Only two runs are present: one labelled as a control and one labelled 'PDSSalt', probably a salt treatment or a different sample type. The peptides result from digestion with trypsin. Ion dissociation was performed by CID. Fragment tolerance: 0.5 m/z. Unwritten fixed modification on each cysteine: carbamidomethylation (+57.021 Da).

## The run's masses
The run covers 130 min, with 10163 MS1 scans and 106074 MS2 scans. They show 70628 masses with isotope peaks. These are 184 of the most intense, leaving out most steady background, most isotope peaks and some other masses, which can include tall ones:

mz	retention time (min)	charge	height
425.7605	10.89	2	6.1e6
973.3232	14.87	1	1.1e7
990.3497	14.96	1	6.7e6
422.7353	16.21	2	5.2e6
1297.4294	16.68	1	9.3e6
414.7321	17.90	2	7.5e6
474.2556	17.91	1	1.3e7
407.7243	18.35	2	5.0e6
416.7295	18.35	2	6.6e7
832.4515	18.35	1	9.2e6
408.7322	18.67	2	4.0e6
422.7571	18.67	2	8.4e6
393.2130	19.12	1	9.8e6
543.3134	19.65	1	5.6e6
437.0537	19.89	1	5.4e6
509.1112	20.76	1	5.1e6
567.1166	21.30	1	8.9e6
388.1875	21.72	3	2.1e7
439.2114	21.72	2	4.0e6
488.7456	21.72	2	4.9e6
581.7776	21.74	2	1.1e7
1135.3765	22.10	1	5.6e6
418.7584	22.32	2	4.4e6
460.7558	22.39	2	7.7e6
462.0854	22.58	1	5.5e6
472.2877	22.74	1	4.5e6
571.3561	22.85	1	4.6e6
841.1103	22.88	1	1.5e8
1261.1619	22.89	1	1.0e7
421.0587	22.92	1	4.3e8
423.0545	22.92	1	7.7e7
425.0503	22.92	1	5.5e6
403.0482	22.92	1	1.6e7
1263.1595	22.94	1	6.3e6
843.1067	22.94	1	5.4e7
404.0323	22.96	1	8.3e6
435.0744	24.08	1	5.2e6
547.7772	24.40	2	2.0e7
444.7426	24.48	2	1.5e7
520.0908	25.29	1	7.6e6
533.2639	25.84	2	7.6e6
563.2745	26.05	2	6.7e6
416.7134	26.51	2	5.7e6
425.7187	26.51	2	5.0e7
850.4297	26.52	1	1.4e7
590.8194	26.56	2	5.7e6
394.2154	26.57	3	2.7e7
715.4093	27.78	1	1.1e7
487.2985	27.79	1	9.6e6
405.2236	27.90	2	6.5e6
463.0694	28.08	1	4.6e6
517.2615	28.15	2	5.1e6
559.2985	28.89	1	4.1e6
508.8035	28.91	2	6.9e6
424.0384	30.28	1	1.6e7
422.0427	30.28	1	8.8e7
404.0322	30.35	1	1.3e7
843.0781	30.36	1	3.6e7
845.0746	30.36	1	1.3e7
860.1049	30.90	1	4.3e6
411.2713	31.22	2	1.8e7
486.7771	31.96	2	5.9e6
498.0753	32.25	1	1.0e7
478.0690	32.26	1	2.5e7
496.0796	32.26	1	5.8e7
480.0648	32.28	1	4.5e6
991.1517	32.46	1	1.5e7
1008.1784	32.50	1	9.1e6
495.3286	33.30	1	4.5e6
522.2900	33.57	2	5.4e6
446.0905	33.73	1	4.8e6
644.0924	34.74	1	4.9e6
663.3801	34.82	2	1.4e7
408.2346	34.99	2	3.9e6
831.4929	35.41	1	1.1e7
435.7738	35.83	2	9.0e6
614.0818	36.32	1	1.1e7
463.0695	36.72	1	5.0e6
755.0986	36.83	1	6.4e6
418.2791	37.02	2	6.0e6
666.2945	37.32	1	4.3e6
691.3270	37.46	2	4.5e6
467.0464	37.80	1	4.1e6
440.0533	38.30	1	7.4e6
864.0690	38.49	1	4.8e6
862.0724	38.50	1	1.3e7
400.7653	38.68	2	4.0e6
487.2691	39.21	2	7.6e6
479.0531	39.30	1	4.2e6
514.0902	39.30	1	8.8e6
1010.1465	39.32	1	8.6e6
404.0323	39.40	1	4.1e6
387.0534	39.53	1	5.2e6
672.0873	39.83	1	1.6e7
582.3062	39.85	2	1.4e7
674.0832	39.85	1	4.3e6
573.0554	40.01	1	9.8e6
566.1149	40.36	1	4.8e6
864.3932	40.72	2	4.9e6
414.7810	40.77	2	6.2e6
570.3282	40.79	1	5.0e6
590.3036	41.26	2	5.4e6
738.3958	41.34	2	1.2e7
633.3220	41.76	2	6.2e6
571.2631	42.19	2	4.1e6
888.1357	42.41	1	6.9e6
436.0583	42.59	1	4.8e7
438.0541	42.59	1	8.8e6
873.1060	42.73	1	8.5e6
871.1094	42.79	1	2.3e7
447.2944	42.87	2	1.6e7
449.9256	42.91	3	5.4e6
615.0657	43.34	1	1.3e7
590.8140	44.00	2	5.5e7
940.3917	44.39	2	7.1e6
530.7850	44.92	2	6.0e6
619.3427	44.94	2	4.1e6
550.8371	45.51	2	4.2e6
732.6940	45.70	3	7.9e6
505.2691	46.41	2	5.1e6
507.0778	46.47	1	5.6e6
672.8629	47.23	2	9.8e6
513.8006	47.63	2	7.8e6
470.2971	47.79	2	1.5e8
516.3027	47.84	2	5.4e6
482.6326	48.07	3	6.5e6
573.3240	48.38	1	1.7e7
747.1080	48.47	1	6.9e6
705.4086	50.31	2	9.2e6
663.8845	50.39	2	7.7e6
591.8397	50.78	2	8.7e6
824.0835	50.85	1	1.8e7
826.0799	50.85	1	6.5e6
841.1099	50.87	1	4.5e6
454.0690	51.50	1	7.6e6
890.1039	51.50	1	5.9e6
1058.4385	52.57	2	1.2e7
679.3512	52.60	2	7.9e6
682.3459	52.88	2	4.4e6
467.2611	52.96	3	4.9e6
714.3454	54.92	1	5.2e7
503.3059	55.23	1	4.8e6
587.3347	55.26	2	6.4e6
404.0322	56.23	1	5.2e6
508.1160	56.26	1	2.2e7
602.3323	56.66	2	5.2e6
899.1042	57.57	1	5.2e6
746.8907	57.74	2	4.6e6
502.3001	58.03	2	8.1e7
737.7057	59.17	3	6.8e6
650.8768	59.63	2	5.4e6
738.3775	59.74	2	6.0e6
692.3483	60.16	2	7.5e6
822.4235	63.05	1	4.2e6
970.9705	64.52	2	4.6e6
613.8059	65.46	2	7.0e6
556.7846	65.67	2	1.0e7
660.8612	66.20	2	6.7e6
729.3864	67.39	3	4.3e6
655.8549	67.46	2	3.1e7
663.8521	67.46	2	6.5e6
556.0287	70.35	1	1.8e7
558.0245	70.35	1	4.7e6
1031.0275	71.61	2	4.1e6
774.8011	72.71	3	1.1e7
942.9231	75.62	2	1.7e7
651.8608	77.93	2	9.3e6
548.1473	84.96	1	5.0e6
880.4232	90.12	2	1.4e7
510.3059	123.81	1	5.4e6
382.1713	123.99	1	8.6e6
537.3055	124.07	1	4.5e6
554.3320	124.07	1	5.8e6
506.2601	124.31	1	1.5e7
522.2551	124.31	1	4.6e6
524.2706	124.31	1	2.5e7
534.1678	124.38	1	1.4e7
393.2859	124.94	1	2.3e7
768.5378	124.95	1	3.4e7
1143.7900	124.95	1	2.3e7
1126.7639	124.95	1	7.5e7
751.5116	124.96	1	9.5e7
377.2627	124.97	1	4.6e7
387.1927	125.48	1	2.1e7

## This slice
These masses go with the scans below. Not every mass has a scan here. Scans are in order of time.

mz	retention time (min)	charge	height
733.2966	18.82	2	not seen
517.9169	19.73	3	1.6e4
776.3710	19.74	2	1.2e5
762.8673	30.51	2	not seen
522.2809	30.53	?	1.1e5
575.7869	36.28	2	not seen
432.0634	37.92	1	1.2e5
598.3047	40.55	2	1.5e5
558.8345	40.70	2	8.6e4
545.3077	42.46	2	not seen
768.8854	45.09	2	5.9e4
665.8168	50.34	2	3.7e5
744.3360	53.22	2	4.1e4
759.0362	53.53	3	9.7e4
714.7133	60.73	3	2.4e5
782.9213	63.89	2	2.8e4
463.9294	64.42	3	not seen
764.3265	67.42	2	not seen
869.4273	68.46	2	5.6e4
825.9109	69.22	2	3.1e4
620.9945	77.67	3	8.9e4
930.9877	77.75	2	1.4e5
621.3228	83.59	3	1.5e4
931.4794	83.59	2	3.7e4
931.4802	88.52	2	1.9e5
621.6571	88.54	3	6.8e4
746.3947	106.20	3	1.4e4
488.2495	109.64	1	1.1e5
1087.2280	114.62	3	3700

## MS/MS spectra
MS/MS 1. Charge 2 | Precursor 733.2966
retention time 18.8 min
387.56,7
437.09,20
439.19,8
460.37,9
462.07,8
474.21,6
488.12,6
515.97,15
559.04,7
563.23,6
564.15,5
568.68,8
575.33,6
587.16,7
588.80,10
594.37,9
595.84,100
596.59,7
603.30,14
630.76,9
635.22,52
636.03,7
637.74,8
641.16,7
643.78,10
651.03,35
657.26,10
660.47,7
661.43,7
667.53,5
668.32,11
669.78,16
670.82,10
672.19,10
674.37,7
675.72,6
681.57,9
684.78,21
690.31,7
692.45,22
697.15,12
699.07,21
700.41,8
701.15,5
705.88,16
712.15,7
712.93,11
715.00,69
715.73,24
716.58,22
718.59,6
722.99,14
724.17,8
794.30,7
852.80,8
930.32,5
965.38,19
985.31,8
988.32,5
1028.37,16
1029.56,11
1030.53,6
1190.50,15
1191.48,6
Peaks accounted for:
mz,ion
460.37,y6
794.30,y10
965.38,y13
1190.50,y15
595.84,y15++
672.19,b7
712.15,b8-NH3
988.32,b11-H2O
587.16,a6
1191.48,y15 isotope
Peptide candidates:
- DCPQGGGGGGYGGGGGR [strong, 90%]

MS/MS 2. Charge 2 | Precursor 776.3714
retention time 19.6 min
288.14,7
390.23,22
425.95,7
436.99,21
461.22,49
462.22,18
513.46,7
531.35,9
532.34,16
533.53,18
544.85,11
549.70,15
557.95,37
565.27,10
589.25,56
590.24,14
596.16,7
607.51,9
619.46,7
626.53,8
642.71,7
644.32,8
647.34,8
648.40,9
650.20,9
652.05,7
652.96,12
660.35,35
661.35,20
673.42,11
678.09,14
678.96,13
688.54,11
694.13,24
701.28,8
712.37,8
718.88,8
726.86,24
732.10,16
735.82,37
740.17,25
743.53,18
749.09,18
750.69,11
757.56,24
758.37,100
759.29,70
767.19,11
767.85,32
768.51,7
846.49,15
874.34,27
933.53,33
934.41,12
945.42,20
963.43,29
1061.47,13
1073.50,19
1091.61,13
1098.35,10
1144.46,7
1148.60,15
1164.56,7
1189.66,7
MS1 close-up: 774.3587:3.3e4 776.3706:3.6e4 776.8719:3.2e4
Peaks accounted for:
mz,ion
390.23,y4
461.22,y5
532.34,y6
589.25,y7
660.35,y8
846.49,y10
933.53,y11
1061.47,y12
531.35,y12++
1148.60,y13
619.46,b6
963.43,b10
1091.61,b12
874.34,b9-H2O
945.42,b10-H2O
1073.50,b12-H2O
1144.46,b13-H2O
767.85,precursor-H2O++
462.22,y5 isotope
590.24,y7 isotope
934.41,y11 isotope
Peptide candidates:
- TSSQSQSSVAGAAGASR [very strong, 99%]

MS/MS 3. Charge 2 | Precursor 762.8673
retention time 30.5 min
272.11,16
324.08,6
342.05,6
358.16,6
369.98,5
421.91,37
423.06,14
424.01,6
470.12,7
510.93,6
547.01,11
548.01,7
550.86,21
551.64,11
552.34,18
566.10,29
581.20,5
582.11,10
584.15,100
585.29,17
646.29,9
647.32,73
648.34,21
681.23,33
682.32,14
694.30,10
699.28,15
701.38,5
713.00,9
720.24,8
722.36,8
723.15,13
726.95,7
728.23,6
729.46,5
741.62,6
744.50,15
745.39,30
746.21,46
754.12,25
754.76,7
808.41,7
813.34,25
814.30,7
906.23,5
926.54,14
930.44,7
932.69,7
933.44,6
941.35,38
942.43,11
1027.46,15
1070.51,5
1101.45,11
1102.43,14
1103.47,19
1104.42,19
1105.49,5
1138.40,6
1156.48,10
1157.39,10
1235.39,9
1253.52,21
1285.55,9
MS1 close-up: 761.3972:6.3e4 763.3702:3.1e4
Peaks accounted for:
mz,ion
272.11,y2
584.15,y5
699.28,y6
813.34,y7
926.54,y8
1027.46,y9
1156.48,y10
1285.55,y11
941.35,b9
1253.52,b12
681.23,y6-H2O
1138.40,y10-H2O
581.20,b6-H2O
694.30,b7-H2O
808.41,b8-H2O
754.12,precursor-H2O++
585.29,y5 isotope
682.32,y6-H2O isotope
814.30,y7 isotope
942.43,b9 isotope
Peptide candidates:
- PAAEETINDPTNPR [very strong, 99%]

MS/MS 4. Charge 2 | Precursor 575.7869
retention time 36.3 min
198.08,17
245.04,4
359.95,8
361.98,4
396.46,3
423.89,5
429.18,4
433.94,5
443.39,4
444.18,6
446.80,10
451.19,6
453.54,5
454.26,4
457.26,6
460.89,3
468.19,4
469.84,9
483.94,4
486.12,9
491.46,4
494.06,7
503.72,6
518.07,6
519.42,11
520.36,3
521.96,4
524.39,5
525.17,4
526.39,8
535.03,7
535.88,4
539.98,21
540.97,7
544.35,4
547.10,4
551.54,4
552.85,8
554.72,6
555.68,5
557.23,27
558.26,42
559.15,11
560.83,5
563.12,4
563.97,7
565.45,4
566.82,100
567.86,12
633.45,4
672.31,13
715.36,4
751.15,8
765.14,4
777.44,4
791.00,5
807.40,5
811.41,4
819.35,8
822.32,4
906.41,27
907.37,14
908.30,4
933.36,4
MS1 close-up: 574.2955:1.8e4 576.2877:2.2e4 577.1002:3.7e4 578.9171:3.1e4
Peaks accounted for:
mz,ion
457.26,y4
672.31,y6
819.35,y7
906.41,y8
519.42,y9++
245.04,b2
822.32,b7
451.19,a4
566.82,precursor-H2O++
907.37,y8 isotope
Peptide candidates:
- IMSFSQQGPR [moderate, 80%]

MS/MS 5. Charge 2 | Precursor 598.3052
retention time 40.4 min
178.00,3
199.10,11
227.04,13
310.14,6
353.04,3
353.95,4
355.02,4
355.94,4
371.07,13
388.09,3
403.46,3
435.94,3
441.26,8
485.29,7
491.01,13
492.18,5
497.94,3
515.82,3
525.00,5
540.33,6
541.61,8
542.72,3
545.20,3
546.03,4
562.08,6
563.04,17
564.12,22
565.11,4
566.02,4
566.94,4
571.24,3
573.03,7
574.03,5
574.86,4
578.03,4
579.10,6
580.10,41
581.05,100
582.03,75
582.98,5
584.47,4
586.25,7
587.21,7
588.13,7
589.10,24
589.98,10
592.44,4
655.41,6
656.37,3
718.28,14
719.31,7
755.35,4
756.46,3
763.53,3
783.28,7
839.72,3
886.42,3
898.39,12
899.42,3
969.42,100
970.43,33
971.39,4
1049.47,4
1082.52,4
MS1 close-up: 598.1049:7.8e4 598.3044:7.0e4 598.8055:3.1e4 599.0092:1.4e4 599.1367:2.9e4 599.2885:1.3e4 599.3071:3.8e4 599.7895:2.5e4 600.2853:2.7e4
Peaks accounted for:
mz,ion
310.14,y2
441.26,y3
540.33,y4
655.41,y5
783.28,y6
898.39,y7
969.42,y8
1082.52,y9
227.04,b2
755.35,b7
886.42,b8
1049.47,b9
199.10,a2
589.10,precursor-H2O++
899.42,y7 isotope
970.43,y8 isotope
Peptide candidates:
- IIADQDVMYK [very strong, 99%]

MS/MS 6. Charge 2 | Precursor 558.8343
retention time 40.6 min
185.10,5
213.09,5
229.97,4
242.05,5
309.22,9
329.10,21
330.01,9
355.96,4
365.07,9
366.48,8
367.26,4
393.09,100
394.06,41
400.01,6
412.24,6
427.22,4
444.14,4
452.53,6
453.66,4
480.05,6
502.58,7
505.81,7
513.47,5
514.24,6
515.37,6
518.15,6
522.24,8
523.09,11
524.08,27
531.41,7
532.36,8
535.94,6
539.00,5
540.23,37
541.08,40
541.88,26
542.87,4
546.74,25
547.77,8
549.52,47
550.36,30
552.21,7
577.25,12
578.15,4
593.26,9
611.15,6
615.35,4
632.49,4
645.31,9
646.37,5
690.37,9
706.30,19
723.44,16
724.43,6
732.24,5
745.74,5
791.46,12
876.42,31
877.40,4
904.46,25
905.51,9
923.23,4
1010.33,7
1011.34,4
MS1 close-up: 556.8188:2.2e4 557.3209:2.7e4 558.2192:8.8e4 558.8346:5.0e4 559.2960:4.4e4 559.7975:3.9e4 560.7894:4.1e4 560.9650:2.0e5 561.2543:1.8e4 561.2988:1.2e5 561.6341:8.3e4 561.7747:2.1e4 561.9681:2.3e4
Peaks accounted for:
mz,ion
577.25,y6
690.37,y7
791.46,y8
904.46,y9
213.09,b2
427.22,b4
540.23,b5
309.22,b3-NH3
522.24,b5-H2O
723.44,b7-H2O
185.10,a2
549.52,precursor-H2O++
578.15,y6 isotope
905.51,y9 isotope
Peptide candidates:
- IVLTISNAASK [very strong, 98%]

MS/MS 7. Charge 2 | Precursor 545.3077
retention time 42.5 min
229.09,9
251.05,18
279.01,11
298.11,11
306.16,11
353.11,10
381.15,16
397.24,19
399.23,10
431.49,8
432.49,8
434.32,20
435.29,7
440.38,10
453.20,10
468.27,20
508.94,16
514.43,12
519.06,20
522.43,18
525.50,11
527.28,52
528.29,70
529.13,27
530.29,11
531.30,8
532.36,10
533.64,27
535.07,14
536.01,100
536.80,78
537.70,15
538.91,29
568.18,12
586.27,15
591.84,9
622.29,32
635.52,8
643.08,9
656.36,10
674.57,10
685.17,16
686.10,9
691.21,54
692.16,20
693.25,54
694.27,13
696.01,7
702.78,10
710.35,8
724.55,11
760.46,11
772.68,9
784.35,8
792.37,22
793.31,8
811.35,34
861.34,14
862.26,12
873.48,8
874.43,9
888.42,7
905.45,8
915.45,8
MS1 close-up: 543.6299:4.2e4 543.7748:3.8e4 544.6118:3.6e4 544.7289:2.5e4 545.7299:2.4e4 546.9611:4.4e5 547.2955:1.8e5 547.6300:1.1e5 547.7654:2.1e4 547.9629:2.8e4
Peaks accounted for:
mz,ion
306.16,y2
434.32,y4
622.29,y6
693.25,y7
792.37,y8
905.45,y9
453.20,y9++
298.11,b3
397.24,b4
468.27,b5
656.36,b7
784.35,b9
915.45,b10
888.42,y9-NH3
536.01,precursor-H2O++
435.29,y4 isotope
694.27,y7 isotope
793.31,y8 isotope
Peptide candidates:
- LALVASTGAMR [very strong, 99%]

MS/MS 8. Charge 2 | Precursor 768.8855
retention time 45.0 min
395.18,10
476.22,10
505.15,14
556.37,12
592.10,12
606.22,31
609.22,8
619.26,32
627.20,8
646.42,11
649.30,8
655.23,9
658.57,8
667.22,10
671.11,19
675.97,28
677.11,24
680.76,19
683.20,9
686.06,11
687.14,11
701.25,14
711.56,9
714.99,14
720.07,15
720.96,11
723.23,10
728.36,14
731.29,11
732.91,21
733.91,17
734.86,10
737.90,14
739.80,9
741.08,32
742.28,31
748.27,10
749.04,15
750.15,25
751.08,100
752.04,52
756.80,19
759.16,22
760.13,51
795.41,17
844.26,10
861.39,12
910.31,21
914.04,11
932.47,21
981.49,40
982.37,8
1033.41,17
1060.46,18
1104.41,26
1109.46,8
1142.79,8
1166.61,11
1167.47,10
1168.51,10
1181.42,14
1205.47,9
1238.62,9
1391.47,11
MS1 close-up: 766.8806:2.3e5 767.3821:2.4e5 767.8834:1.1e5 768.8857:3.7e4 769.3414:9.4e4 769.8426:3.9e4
Peaks accounted for:
mz,ion
395.18,y3
795.41,y7
910.31,y8
981.49,y9
1181.42,y11
556.37,b5
627.20,b6
1142.79,b11
609.22,y5 or b6-H2O
760.13,precursor-H2O++
982.37,y9 isotope
Peptide candidates:
- INQSLADGETIYGR [very strong, 99%]

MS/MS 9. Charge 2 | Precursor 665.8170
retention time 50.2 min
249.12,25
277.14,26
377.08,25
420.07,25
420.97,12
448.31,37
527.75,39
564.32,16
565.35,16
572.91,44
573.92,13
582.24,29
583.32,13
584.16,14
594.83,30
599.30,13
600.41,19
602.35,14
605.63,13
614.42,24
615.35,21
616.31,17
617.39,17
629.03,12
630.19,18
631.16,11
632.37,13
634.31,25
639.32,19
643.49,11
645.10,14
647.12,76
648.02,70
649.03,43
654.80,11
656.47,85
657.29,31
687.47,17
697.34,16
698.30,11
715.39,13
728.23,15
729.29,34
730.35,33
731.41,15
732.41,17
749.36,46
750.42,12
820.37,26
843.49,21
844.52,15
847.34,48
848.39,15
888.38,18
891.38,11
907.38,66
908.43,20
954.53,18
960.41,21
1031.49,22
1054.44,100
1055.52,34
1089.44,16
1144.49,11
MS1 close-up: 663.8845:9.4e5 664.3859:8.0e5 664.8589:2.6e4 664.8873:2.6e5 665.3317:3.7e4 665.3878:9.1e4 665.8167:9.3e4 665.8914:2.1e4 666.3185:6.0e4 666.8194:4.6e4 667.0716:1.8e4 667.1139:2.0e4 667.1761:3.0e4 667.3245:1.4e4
Peaks accounted for:
mz,ion
377.08,y3
448.31,y4
634.31,y6
749.36,y7
820.37,y8
907.38,y9
1054.44,y10
527.75,y10++
277.14,b2
582.24,b5
697.34,b6
954.53,b9
564.32,b5-H2O
249.12,a2
656.47,precursor-H2O++
583.32,b5 isotope
750.42,y7 isotope
908.43,y9 isotope
1055.52,y10 isotope
Peptide candidates:
- YLFSADSVASDR [very strong, 99%]

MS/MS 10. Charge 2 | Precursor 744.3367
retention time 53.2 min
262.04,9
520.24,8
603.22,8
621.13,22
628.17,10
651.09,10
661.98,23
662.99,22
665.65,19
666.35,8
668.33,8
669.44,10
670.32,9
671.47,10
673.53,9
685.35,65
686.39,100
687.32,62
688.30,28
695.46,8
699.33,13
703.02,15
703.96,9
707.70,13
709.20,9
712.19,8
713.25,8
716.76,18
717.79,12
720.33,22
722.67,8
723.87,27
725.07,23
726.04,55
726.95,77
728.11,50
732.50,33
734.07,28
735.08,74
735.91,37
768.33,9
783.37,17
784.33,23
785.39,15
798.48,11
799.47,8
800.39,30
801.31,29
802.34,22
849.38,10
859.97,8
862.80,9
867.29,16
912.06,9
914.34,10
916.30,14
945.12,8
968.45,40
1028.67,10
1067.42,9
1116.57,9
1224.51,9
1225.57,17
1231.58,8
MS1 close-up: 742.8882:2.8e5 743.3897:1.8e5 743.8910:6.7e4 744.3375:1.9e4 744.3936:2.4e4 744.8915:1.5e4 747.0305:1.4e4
Peaks accounted for:
mz,ion
621.13,y5
720.33,y6
867.29,y7
968.45,y8
1067.42,y9
768.33,b7
520.24,b5 or y4
849.38,b8-H2O or y7-H2O
735.08,precursor-H2O++
Peptide candidates:
- EGYAVTFVTDDDR [moderate, 75%]

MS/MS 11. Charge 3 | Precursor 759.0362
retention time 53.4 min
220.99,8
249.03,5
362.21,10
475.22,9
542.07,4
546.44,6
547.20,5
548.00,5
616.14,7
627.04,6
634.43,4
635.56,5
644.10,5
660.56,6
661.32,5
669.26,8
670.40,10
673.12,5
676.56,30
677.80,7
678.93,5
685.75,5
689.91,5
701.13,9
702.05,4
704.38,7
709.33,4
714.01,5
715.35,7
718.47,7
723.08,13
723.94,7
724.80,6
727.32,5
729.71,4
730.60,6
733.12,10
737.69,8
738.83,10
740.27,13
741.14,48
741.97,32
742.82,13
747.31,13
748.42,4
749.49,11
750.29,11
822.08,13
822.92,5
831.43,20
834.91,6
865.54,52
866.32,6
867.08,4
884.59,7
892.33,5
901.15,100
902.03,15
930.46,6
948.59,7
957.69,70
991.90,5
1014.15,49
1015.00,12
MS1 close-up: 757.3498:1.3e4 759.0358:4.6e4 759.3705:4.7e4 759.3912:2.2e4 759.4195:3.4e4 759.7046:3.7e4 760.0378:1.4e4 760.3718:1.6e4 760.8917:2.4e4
Peaks accounted for:
mz,ion
822.08,y13++
865.54,y14++
901.15,y15++
957.69,y16++
1014.15,y17++
676.56,y17+++
249.03,b2
362.21,b3
475.22,b4
747.31,b7
685.75,b12++
220.99,a2
748.42,b7 isotope
Peptide candidates:
- TFLIASNCHPQTIDICQTR [very strong, 99%]

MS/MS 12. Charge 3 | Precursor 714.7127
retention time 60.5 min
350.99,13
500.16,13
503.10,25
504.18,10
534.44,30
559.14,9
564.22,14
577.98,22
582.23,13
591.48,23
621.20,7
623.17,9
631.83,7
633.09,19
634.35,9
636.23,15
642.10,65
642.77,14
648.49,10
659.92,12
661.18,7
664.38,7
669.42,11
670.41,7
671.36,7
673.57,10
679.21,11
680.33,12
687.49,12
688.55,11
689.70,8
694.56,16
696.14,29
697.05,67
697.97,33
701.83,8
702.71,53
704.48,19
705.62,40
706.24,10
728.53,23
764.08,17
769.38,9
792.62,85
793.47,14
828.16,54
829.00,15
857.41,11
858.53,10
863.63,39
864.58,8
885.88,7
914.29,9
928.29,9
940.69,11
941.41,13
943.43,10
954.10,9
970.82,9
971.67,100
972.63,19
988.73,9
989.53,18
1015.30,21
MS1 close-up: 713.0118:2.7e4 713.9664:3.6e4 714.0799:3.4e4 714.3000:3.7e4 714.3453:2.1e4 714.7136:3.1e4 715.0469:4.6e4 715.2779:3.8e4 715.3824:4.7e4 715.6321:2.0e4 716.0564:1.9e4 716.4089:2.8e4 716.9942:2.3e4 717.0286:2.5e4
Peaks accounted for:
mz,ion
623.17,y5
857.41,y7
534.44,y9++
728.53,y13++
764.08,y14++
792.62,y15++
828.16,y16++
863.63,y17++
928.29,y18++
971.67,y19++
1015.30,y20++
559.14,b6
687.49,b8
577.98,y10++ or b13-H2O++
634.35,y11++ or b14-H2O++
Peptide candidates:
- ISSEAAGASTISPLPHMFVVK [very strong, 99%]

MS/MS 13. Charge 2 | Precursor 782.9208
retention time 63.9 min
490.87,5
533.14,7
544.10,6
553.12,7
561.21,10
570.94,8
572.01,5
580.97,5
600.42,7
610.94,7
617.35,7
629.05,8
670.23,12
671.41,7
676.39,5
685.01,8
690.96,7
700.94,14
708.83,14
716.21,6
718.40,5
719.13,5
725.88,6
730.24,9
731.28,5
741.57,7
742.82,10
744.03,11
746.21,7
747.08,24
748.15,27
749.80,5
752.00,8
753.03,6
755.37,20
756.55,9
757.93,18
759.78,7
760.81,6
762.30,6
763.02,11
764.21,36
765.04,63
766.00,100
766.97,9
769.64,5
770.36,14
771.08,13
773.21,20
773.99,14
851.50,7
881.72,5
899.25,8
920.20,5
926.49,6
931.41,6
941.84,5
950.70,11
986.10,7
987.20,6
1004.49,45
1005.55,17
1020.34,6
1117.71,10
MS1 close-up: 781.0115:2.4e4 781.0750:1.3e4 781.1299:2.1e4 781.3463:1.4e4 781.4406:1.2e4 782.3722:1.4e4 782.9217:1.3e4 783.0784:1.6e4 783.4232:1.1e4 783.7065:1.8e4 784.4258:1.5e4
Peaks accounted for:
mz,ion
1004.49,y8
1117.71,y9
561.21,b5
544.10,b5-NH3
1005.55,y8 isotope
Peptide candidates:
- NLGYLPQLEYVQK [weak, 45%]

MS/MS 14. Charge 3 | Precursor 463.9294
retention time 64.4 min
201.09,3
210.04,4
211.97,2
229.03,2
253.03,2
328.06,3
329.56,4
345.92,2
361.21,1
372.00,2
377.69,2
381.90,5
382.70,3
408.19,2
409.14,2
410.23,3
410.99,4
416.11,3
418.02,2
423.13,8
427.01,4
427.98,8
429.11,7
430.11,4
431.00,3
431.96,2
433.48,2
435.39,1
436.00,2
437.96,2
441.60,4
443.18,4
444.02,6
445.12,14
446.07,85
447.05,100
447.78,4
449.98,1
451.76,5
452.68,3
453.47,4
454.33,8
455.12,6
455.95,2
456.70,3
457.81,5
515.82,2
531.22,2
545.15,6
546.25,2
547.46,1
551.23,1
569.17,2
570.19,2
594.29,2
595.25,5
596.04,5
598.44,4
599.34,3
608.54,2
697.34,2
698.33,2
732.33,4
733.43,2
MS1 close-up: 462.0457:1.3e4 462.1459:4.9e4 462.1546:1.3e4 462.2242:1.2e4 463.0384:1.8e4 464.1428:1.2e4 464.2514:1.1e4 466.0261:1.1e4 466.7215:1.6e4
Peaks accounted for:
mz,ion
447.05,y7++
201.09,b2
732.33,b7
423.13,b8++
733.43,b7 isotope
Peptide candidates:
- ISPSLAYLEQIR [strong, 90%]

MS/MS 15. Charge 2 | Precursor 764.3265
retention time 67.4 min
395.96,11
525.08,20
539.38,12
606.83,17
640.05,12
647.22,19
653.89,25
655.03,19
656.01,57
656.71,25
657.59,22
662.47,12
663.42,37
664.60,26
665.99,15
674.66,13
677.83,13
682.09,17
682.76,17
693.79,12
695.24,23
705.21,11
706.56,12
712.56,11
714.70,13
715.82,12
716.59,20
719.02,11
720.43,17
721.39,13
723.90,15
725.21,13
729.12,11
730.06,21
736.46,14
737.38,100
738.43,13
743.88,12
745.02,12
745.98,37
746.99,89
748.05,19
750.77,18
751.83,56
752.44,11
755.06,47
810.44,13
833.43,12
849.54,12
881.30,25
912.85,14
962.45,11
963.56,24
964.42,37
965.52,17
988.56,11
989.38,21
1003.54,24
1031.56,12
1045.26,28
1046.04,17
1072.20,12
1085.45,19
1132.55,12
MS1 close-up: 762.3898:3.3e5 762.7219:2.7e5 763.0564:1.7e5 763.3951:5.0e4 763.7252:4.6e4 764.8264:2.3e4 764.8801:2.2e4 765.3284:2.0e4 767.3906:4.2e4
Peaks accounted for:
mz,ion
395.96,y3
525.08,y4
695.24,y6
881.30,y8
1085.45,y10
647.22,b6
833.43,b8
1003.54,b10
1132.55,b11
755.06,precursor-H2O++
Peptide candidates:
- LSELGFGEAVEGCC [strong, 90%]

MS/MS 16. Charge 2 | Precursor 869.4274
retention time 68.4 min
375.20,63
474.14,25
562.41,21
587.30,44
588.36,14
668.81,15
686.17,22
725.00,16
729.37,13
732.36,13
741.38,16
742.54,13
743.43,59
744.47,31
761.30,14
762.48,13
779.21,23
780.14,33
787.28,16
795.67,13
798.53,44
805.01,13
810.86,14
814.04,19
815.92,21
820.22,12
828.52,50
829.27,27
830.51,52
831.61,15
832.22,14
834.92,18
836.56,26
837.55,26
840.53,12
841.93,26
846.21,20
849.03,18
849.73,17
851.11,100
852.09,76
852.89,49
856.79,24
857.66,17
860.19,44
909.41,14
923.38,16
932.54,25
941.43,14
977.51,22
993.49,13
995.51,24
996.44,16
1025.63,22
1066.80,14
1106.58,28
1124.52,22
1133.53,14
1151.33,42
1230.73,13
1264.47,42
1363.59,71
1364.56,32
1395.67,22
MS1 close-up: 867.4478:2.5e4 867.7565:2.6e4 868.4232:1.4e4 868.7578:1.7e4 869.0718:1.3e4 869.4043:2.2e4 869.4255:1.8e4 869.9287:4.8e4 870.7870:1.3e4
Peaks accounted for:
mz,ion
375.20,y3
474.14,y4
587.30,y5
743.43,y7
830.51,y8
977.51,y9
1106.58,y10
1395.67,y12
798.53,y14++
761.30,b7
1151.33,b11
1264.47,b12
1363.59,b13
860.19,precursor-H2O++
588.36,y5 isotope
744.47,y7 isotope
831.61,y8 isotope
1364.56,b13 isotope
Peptide candidates:
- AAEACEEFSGVLVSLR [very strong, 99%]

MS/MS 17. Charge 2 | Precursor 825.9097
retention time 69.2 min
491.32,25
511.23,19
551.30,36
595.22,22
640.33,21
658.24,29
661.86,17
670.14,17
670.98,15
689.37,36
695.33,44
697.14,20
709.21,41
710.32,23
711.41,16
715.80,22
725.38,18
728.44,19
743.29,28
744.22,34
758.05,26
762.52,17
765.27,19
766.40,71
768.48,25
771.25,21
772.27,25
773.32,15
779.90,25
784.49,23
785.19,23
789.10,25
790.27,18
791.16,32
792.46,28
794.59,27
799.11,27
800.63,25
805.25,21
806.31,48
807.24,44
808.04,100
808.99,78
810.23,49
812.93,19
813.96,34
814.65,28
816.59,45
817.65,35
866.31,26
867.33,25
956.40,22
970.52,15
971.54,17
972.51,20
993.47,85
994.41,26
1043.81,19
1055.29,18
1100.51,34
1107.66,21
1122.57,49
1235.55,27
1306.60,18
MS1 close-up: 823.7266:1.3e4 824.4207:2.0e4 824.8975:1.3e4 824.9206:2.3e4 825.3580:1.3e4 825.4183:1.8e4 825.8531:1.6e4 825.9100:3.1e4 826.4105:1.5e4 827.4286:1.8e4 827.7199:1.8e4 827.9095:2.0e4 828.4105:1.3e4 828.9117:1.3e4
Peaks accounted for:
mz,ion
695.33,y5
993.47,y8
1122.57,y9
1235.55,y10
1306.60,y11
689.37,y12++
658.24,b6
956.40,b9
511.23,b5-H2O
640.33,b6-H2O
816.59,precursor-H2O++
994.41,y8 isotope
Peptide candidates:
- SWAALEGIQYEDLR [very strong, 99%]

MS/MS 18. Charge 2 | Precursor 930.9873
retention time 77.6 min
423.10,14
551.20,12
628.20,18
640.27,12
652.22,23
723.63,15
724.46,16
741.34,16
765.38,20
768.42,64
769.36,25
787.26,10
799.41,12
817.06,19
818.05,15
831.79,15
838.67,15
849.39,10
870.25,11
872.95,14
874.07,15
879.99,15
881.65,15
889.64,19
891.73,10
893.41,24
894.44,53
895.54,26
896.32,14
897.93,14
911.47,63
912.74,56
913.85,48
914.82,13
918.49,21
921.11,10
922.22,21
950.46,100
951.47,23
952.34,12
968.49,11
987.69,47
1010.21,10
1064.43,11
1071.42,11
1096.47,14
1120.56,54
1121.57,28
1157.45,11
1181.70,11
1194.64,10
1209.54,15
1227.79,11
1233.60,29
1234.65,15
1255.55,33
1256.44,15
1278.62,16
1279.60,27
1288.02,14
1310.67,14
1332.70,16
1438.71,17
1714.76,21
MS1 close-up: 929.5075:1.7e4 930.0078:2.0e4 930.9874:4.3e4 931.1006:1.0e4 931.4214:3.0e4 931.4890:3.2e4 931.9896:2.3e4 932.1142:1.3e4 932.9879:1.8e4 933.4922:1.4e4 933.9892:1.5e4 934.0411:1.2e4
Peaks accounted for:
mz,ion
423.10,y3
551.20,y4
652.22,y5
765.38,y6
893.41,y7
950.46,y8
1120.56,y10
1233.60,y11
1332.70,y12
874.07,y16++
628.20,b6
741.34,b7
911.47,b9
968.49,b10
1096.47,b11
1209.54,b12
1310.67,b13
1438.71,b14
1714.76,b16
894.44,b9-NH3
922.22,precursor-H2O++
895.54,b9-NH3 isotope
1121.57,y10 isotope
1234.65,y11 isotope
Peptide candidates:
- NGVEEVLGLGQLTQFEK [very strong, 99%]

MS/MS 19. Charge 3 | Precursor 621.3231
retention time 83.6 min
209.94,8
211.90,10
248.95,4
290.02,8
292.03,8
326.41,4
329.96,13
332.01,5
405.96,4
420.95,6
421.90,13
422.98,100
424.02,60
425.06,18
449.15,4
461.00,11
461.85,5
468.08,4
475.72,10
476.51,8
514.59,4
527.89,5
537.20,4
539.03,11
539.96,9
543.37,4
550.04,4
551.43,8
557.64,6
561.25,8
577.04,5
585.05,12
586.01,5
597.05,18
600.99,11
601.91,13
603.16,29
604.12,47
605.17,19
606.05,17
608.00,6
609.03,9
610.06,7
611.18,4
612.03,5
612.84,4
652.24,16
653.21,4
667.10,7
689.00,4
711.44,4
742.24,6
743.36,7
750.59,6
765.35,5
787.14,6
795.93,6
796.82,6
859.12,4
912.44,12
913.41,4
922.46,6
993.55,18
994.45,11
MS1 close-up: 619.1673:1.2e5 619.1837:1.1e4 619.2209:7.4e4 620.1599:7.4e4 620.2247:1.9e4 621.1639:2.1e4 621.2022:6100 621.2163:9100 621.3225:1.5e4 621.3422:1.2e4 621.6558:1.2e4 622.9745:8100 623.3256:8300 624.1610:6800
Against scan 18, this peptide measures about 0.99 Da heavier. Shared peaks include scan 18's y3, y5 and y6.
Peaks accounted for:
mz,ion
422.98,y3
652.24,y5
765.35,y6
475.72,y8++
561.25,y10++
795.93,y14++
742.24,b7
912.44,b9
653.21,y5 isotope
913.41,b9 isotope
Peptide candidates:
- N[Deamidated]GVEEVLGLGQLTQFEK [strong, 95%]

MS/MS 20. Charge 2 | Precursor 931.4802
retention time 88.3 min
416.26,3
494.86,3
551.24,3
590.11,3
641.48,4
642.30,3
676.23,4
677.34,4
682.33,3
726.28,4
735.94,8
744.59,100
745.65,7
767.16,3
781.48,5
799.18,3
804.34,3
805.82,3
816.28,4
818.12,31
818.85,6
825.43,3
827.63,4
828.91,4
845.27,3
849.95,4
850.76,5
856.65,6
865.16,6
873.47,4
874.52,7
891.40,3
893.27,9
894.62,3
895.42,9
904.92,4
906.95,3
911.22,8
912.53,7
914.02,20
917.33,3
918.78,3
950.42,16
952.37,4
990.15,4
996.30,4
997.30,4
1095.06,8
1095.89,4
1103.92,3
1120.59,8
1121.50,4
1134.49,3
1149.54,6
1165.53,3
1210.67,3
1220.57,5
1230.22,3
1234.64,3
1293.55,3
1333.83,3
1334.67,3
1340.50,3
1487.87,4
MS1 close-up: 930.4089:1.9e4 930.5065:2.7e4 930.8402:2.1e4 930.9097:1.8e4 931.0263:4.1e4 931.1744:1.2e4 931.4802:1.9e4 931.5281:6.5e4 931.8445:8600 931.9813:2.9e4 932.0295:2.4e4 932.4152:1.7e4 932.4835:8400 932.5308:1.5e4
Peaks accounted for: nothing assigned
Peptide candidates: no peptide assigned

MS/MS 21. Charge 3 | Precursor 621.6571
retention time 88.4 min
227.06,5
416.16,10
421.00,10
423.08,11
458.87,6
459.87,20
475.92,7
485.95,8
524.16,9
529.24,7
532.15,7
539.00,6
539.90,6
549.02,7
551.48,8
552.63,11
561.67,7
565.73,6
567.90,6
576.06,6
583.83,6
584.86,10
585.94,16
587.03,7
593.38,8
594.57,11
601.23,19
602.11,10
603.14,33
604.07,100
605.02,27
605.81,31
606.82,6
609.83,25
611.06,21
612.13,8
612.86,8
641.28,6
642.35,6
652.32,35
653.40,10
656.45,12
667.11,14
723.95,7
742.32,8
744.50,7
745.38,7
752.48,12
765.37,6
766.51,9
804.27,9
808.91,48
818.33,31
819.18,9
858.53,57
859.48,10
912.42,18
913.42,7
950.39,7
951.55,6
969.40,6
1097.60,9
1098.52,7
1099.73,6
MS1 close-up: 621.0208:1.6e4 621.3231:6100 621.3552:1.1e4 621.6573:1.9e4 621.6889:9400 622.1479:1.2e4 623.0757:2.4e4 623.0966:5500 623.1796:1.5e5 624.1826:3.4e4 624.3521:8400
Peaks accounted for:
mz,ion
423.08,y3
652.32,y5
765.37,y6
950.39,y8
475.92,y8++
667.11,y12++
742.32,b7
912.42,b9
969.40,b10
1097.60,b11
605.81,b12++
656.45,b13++
858.53,b16++
601.23,a6
653.40,y5 isotope
913.42,b9 isotope
1098.52,b11 isotope
Peptide candidates:
- N[Deamidated]GVEEVLGLGQLTQFEK picked at isotope +1 [weak, 55%]

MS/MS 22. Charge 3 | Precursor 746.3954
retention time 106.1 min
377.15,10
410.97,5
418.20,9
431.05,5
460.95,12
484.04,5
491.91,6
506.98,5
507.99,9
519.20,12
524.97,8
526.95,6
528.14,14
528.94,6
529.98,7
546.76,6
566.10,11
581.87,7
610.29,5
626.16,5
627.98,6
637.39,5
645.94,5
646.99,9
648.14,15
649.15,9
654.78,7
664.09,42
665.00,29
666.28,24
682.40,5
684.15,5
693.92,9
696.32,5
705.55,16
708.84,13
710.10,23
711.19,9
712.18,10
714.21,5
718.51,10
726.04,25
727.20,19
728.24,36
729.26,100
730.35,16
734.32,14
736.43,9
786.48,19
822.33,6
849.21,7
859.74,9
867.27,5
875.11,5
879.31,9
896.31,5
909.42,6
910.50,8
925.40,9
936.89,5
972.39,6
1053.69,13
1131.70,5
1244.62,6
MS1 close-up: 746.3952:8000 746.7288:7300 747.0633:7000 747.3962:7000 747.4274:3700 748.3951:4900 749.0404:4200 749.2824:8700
Peaks accounted for:
mz,ion
418.20,y3
519.20,y4
666.28,y5
822.33,y7
879.31,y8
610.29,y12++
645.94,y13++
710.10,y14++
1131.70,b11
566.10,b11++
1244.62,b12
708.84,b15++
786.48,b17++
910.50,b19++
728.24,b16-H2O++
859.74,y17++ or b18++
Peptide candidates:
- EFATASVLQALLGGGGVFTWGR [very strong, 99%]

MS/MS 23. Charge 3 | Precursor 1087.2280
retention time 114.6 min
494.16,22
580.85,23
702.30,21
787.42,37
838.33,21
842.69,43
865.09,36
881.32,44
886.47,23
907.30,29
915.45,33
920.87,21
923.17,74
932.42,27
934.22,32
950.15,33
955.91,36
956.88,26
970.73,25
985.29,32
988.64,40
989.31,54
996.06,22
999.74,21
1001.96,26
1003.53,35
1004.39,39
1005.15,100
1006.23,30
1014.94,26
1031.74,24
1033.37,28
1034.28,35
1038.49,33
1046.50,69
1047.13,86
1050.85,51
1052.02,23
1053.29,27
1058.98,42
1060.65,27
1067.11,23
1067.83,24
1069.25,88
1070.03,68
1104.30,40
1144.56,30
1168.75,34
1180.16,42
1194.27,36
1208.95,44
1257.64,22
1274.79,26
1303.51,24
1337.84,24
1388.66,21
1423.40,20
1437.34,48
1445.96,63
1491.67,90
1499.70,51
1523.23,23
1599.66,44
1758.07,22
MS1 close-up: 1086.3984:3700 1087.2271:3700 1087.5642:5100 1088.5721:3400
Peaks accounted for:
mz,ion
787.42,y7
915.45,y9
1144.56,y11
1257.64,y12
881.32,y16++
1445.96,y27++
1499.70,b15
920.87,b18++
1001.96,b19++
1058.98,b20++
1208.95,b23++
1388.66,y26-NH3++ or y26-H2O++
Peptide candidates:
- NIAAPLDPSSFSDAIVQIYLDNAGDLELVAK [weak, 60%]

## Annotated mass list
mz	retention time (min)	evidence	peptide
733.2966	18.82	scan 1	DCPQGGGGGGYGGGGGR
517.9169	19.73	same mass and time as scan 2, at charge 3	TSSQSQSSVAGAAGASR
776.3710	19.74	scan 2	TSSQSQSSVAGAAGASR
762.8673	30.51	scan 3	PAAEETINDPTNPR
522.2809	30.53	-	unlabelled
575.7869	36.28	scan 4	IMSFSQQGPR (uncertain)
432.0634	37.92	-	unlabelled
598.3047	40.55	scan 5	IIADQDVMYK
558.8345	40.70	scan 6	IVLTISNAASK
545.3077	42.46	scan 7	LALVASTGAMR
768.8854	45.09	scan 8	INQSLADGETIYGR
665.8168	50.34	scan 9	YLFSADSVASDR
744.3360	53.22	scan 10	EGYAVTFVTDDDR (uncertain)
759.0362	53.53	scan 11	TFLIASNCHPQTIDICQTR
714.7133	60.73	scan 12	ISSEAAGASTISPLPHMFVVK
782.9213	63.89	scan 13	NLGYLPQLEYVQK (only a guess)
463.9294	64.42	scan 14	ISPSLAYLEQIR
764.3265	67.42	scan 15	LSELGFGEAVEGCC
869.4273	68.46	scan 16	AAEACEEFSGVLVSLR
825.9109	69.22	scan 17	SWAALEGIQYEDLR
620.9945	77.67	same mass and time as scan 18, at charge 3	NGVEEVLGLGQLTQFEK
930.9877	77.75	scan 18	NGVEEVLGLGQLTQFEK
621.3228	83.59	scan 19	N[Deamidated]GVEEVLGLGQLTQFEK
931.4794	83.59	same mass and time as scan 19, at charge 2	N[Deamidated]GVEEVLGLGQLTQFEK
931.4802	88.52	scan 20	unlabelled
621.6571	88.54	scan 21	N[Deamidated]GVEEVLGLGQLTQFEK picked at isotope +1 (uncertain)
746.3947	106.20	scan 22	EFATASVLQALLGGGGVFTWGR
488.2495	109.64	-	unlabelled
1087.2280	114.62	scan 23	NIAAPLDPSSFSDAIVQIYLDNAGDLELVAK (uncertain)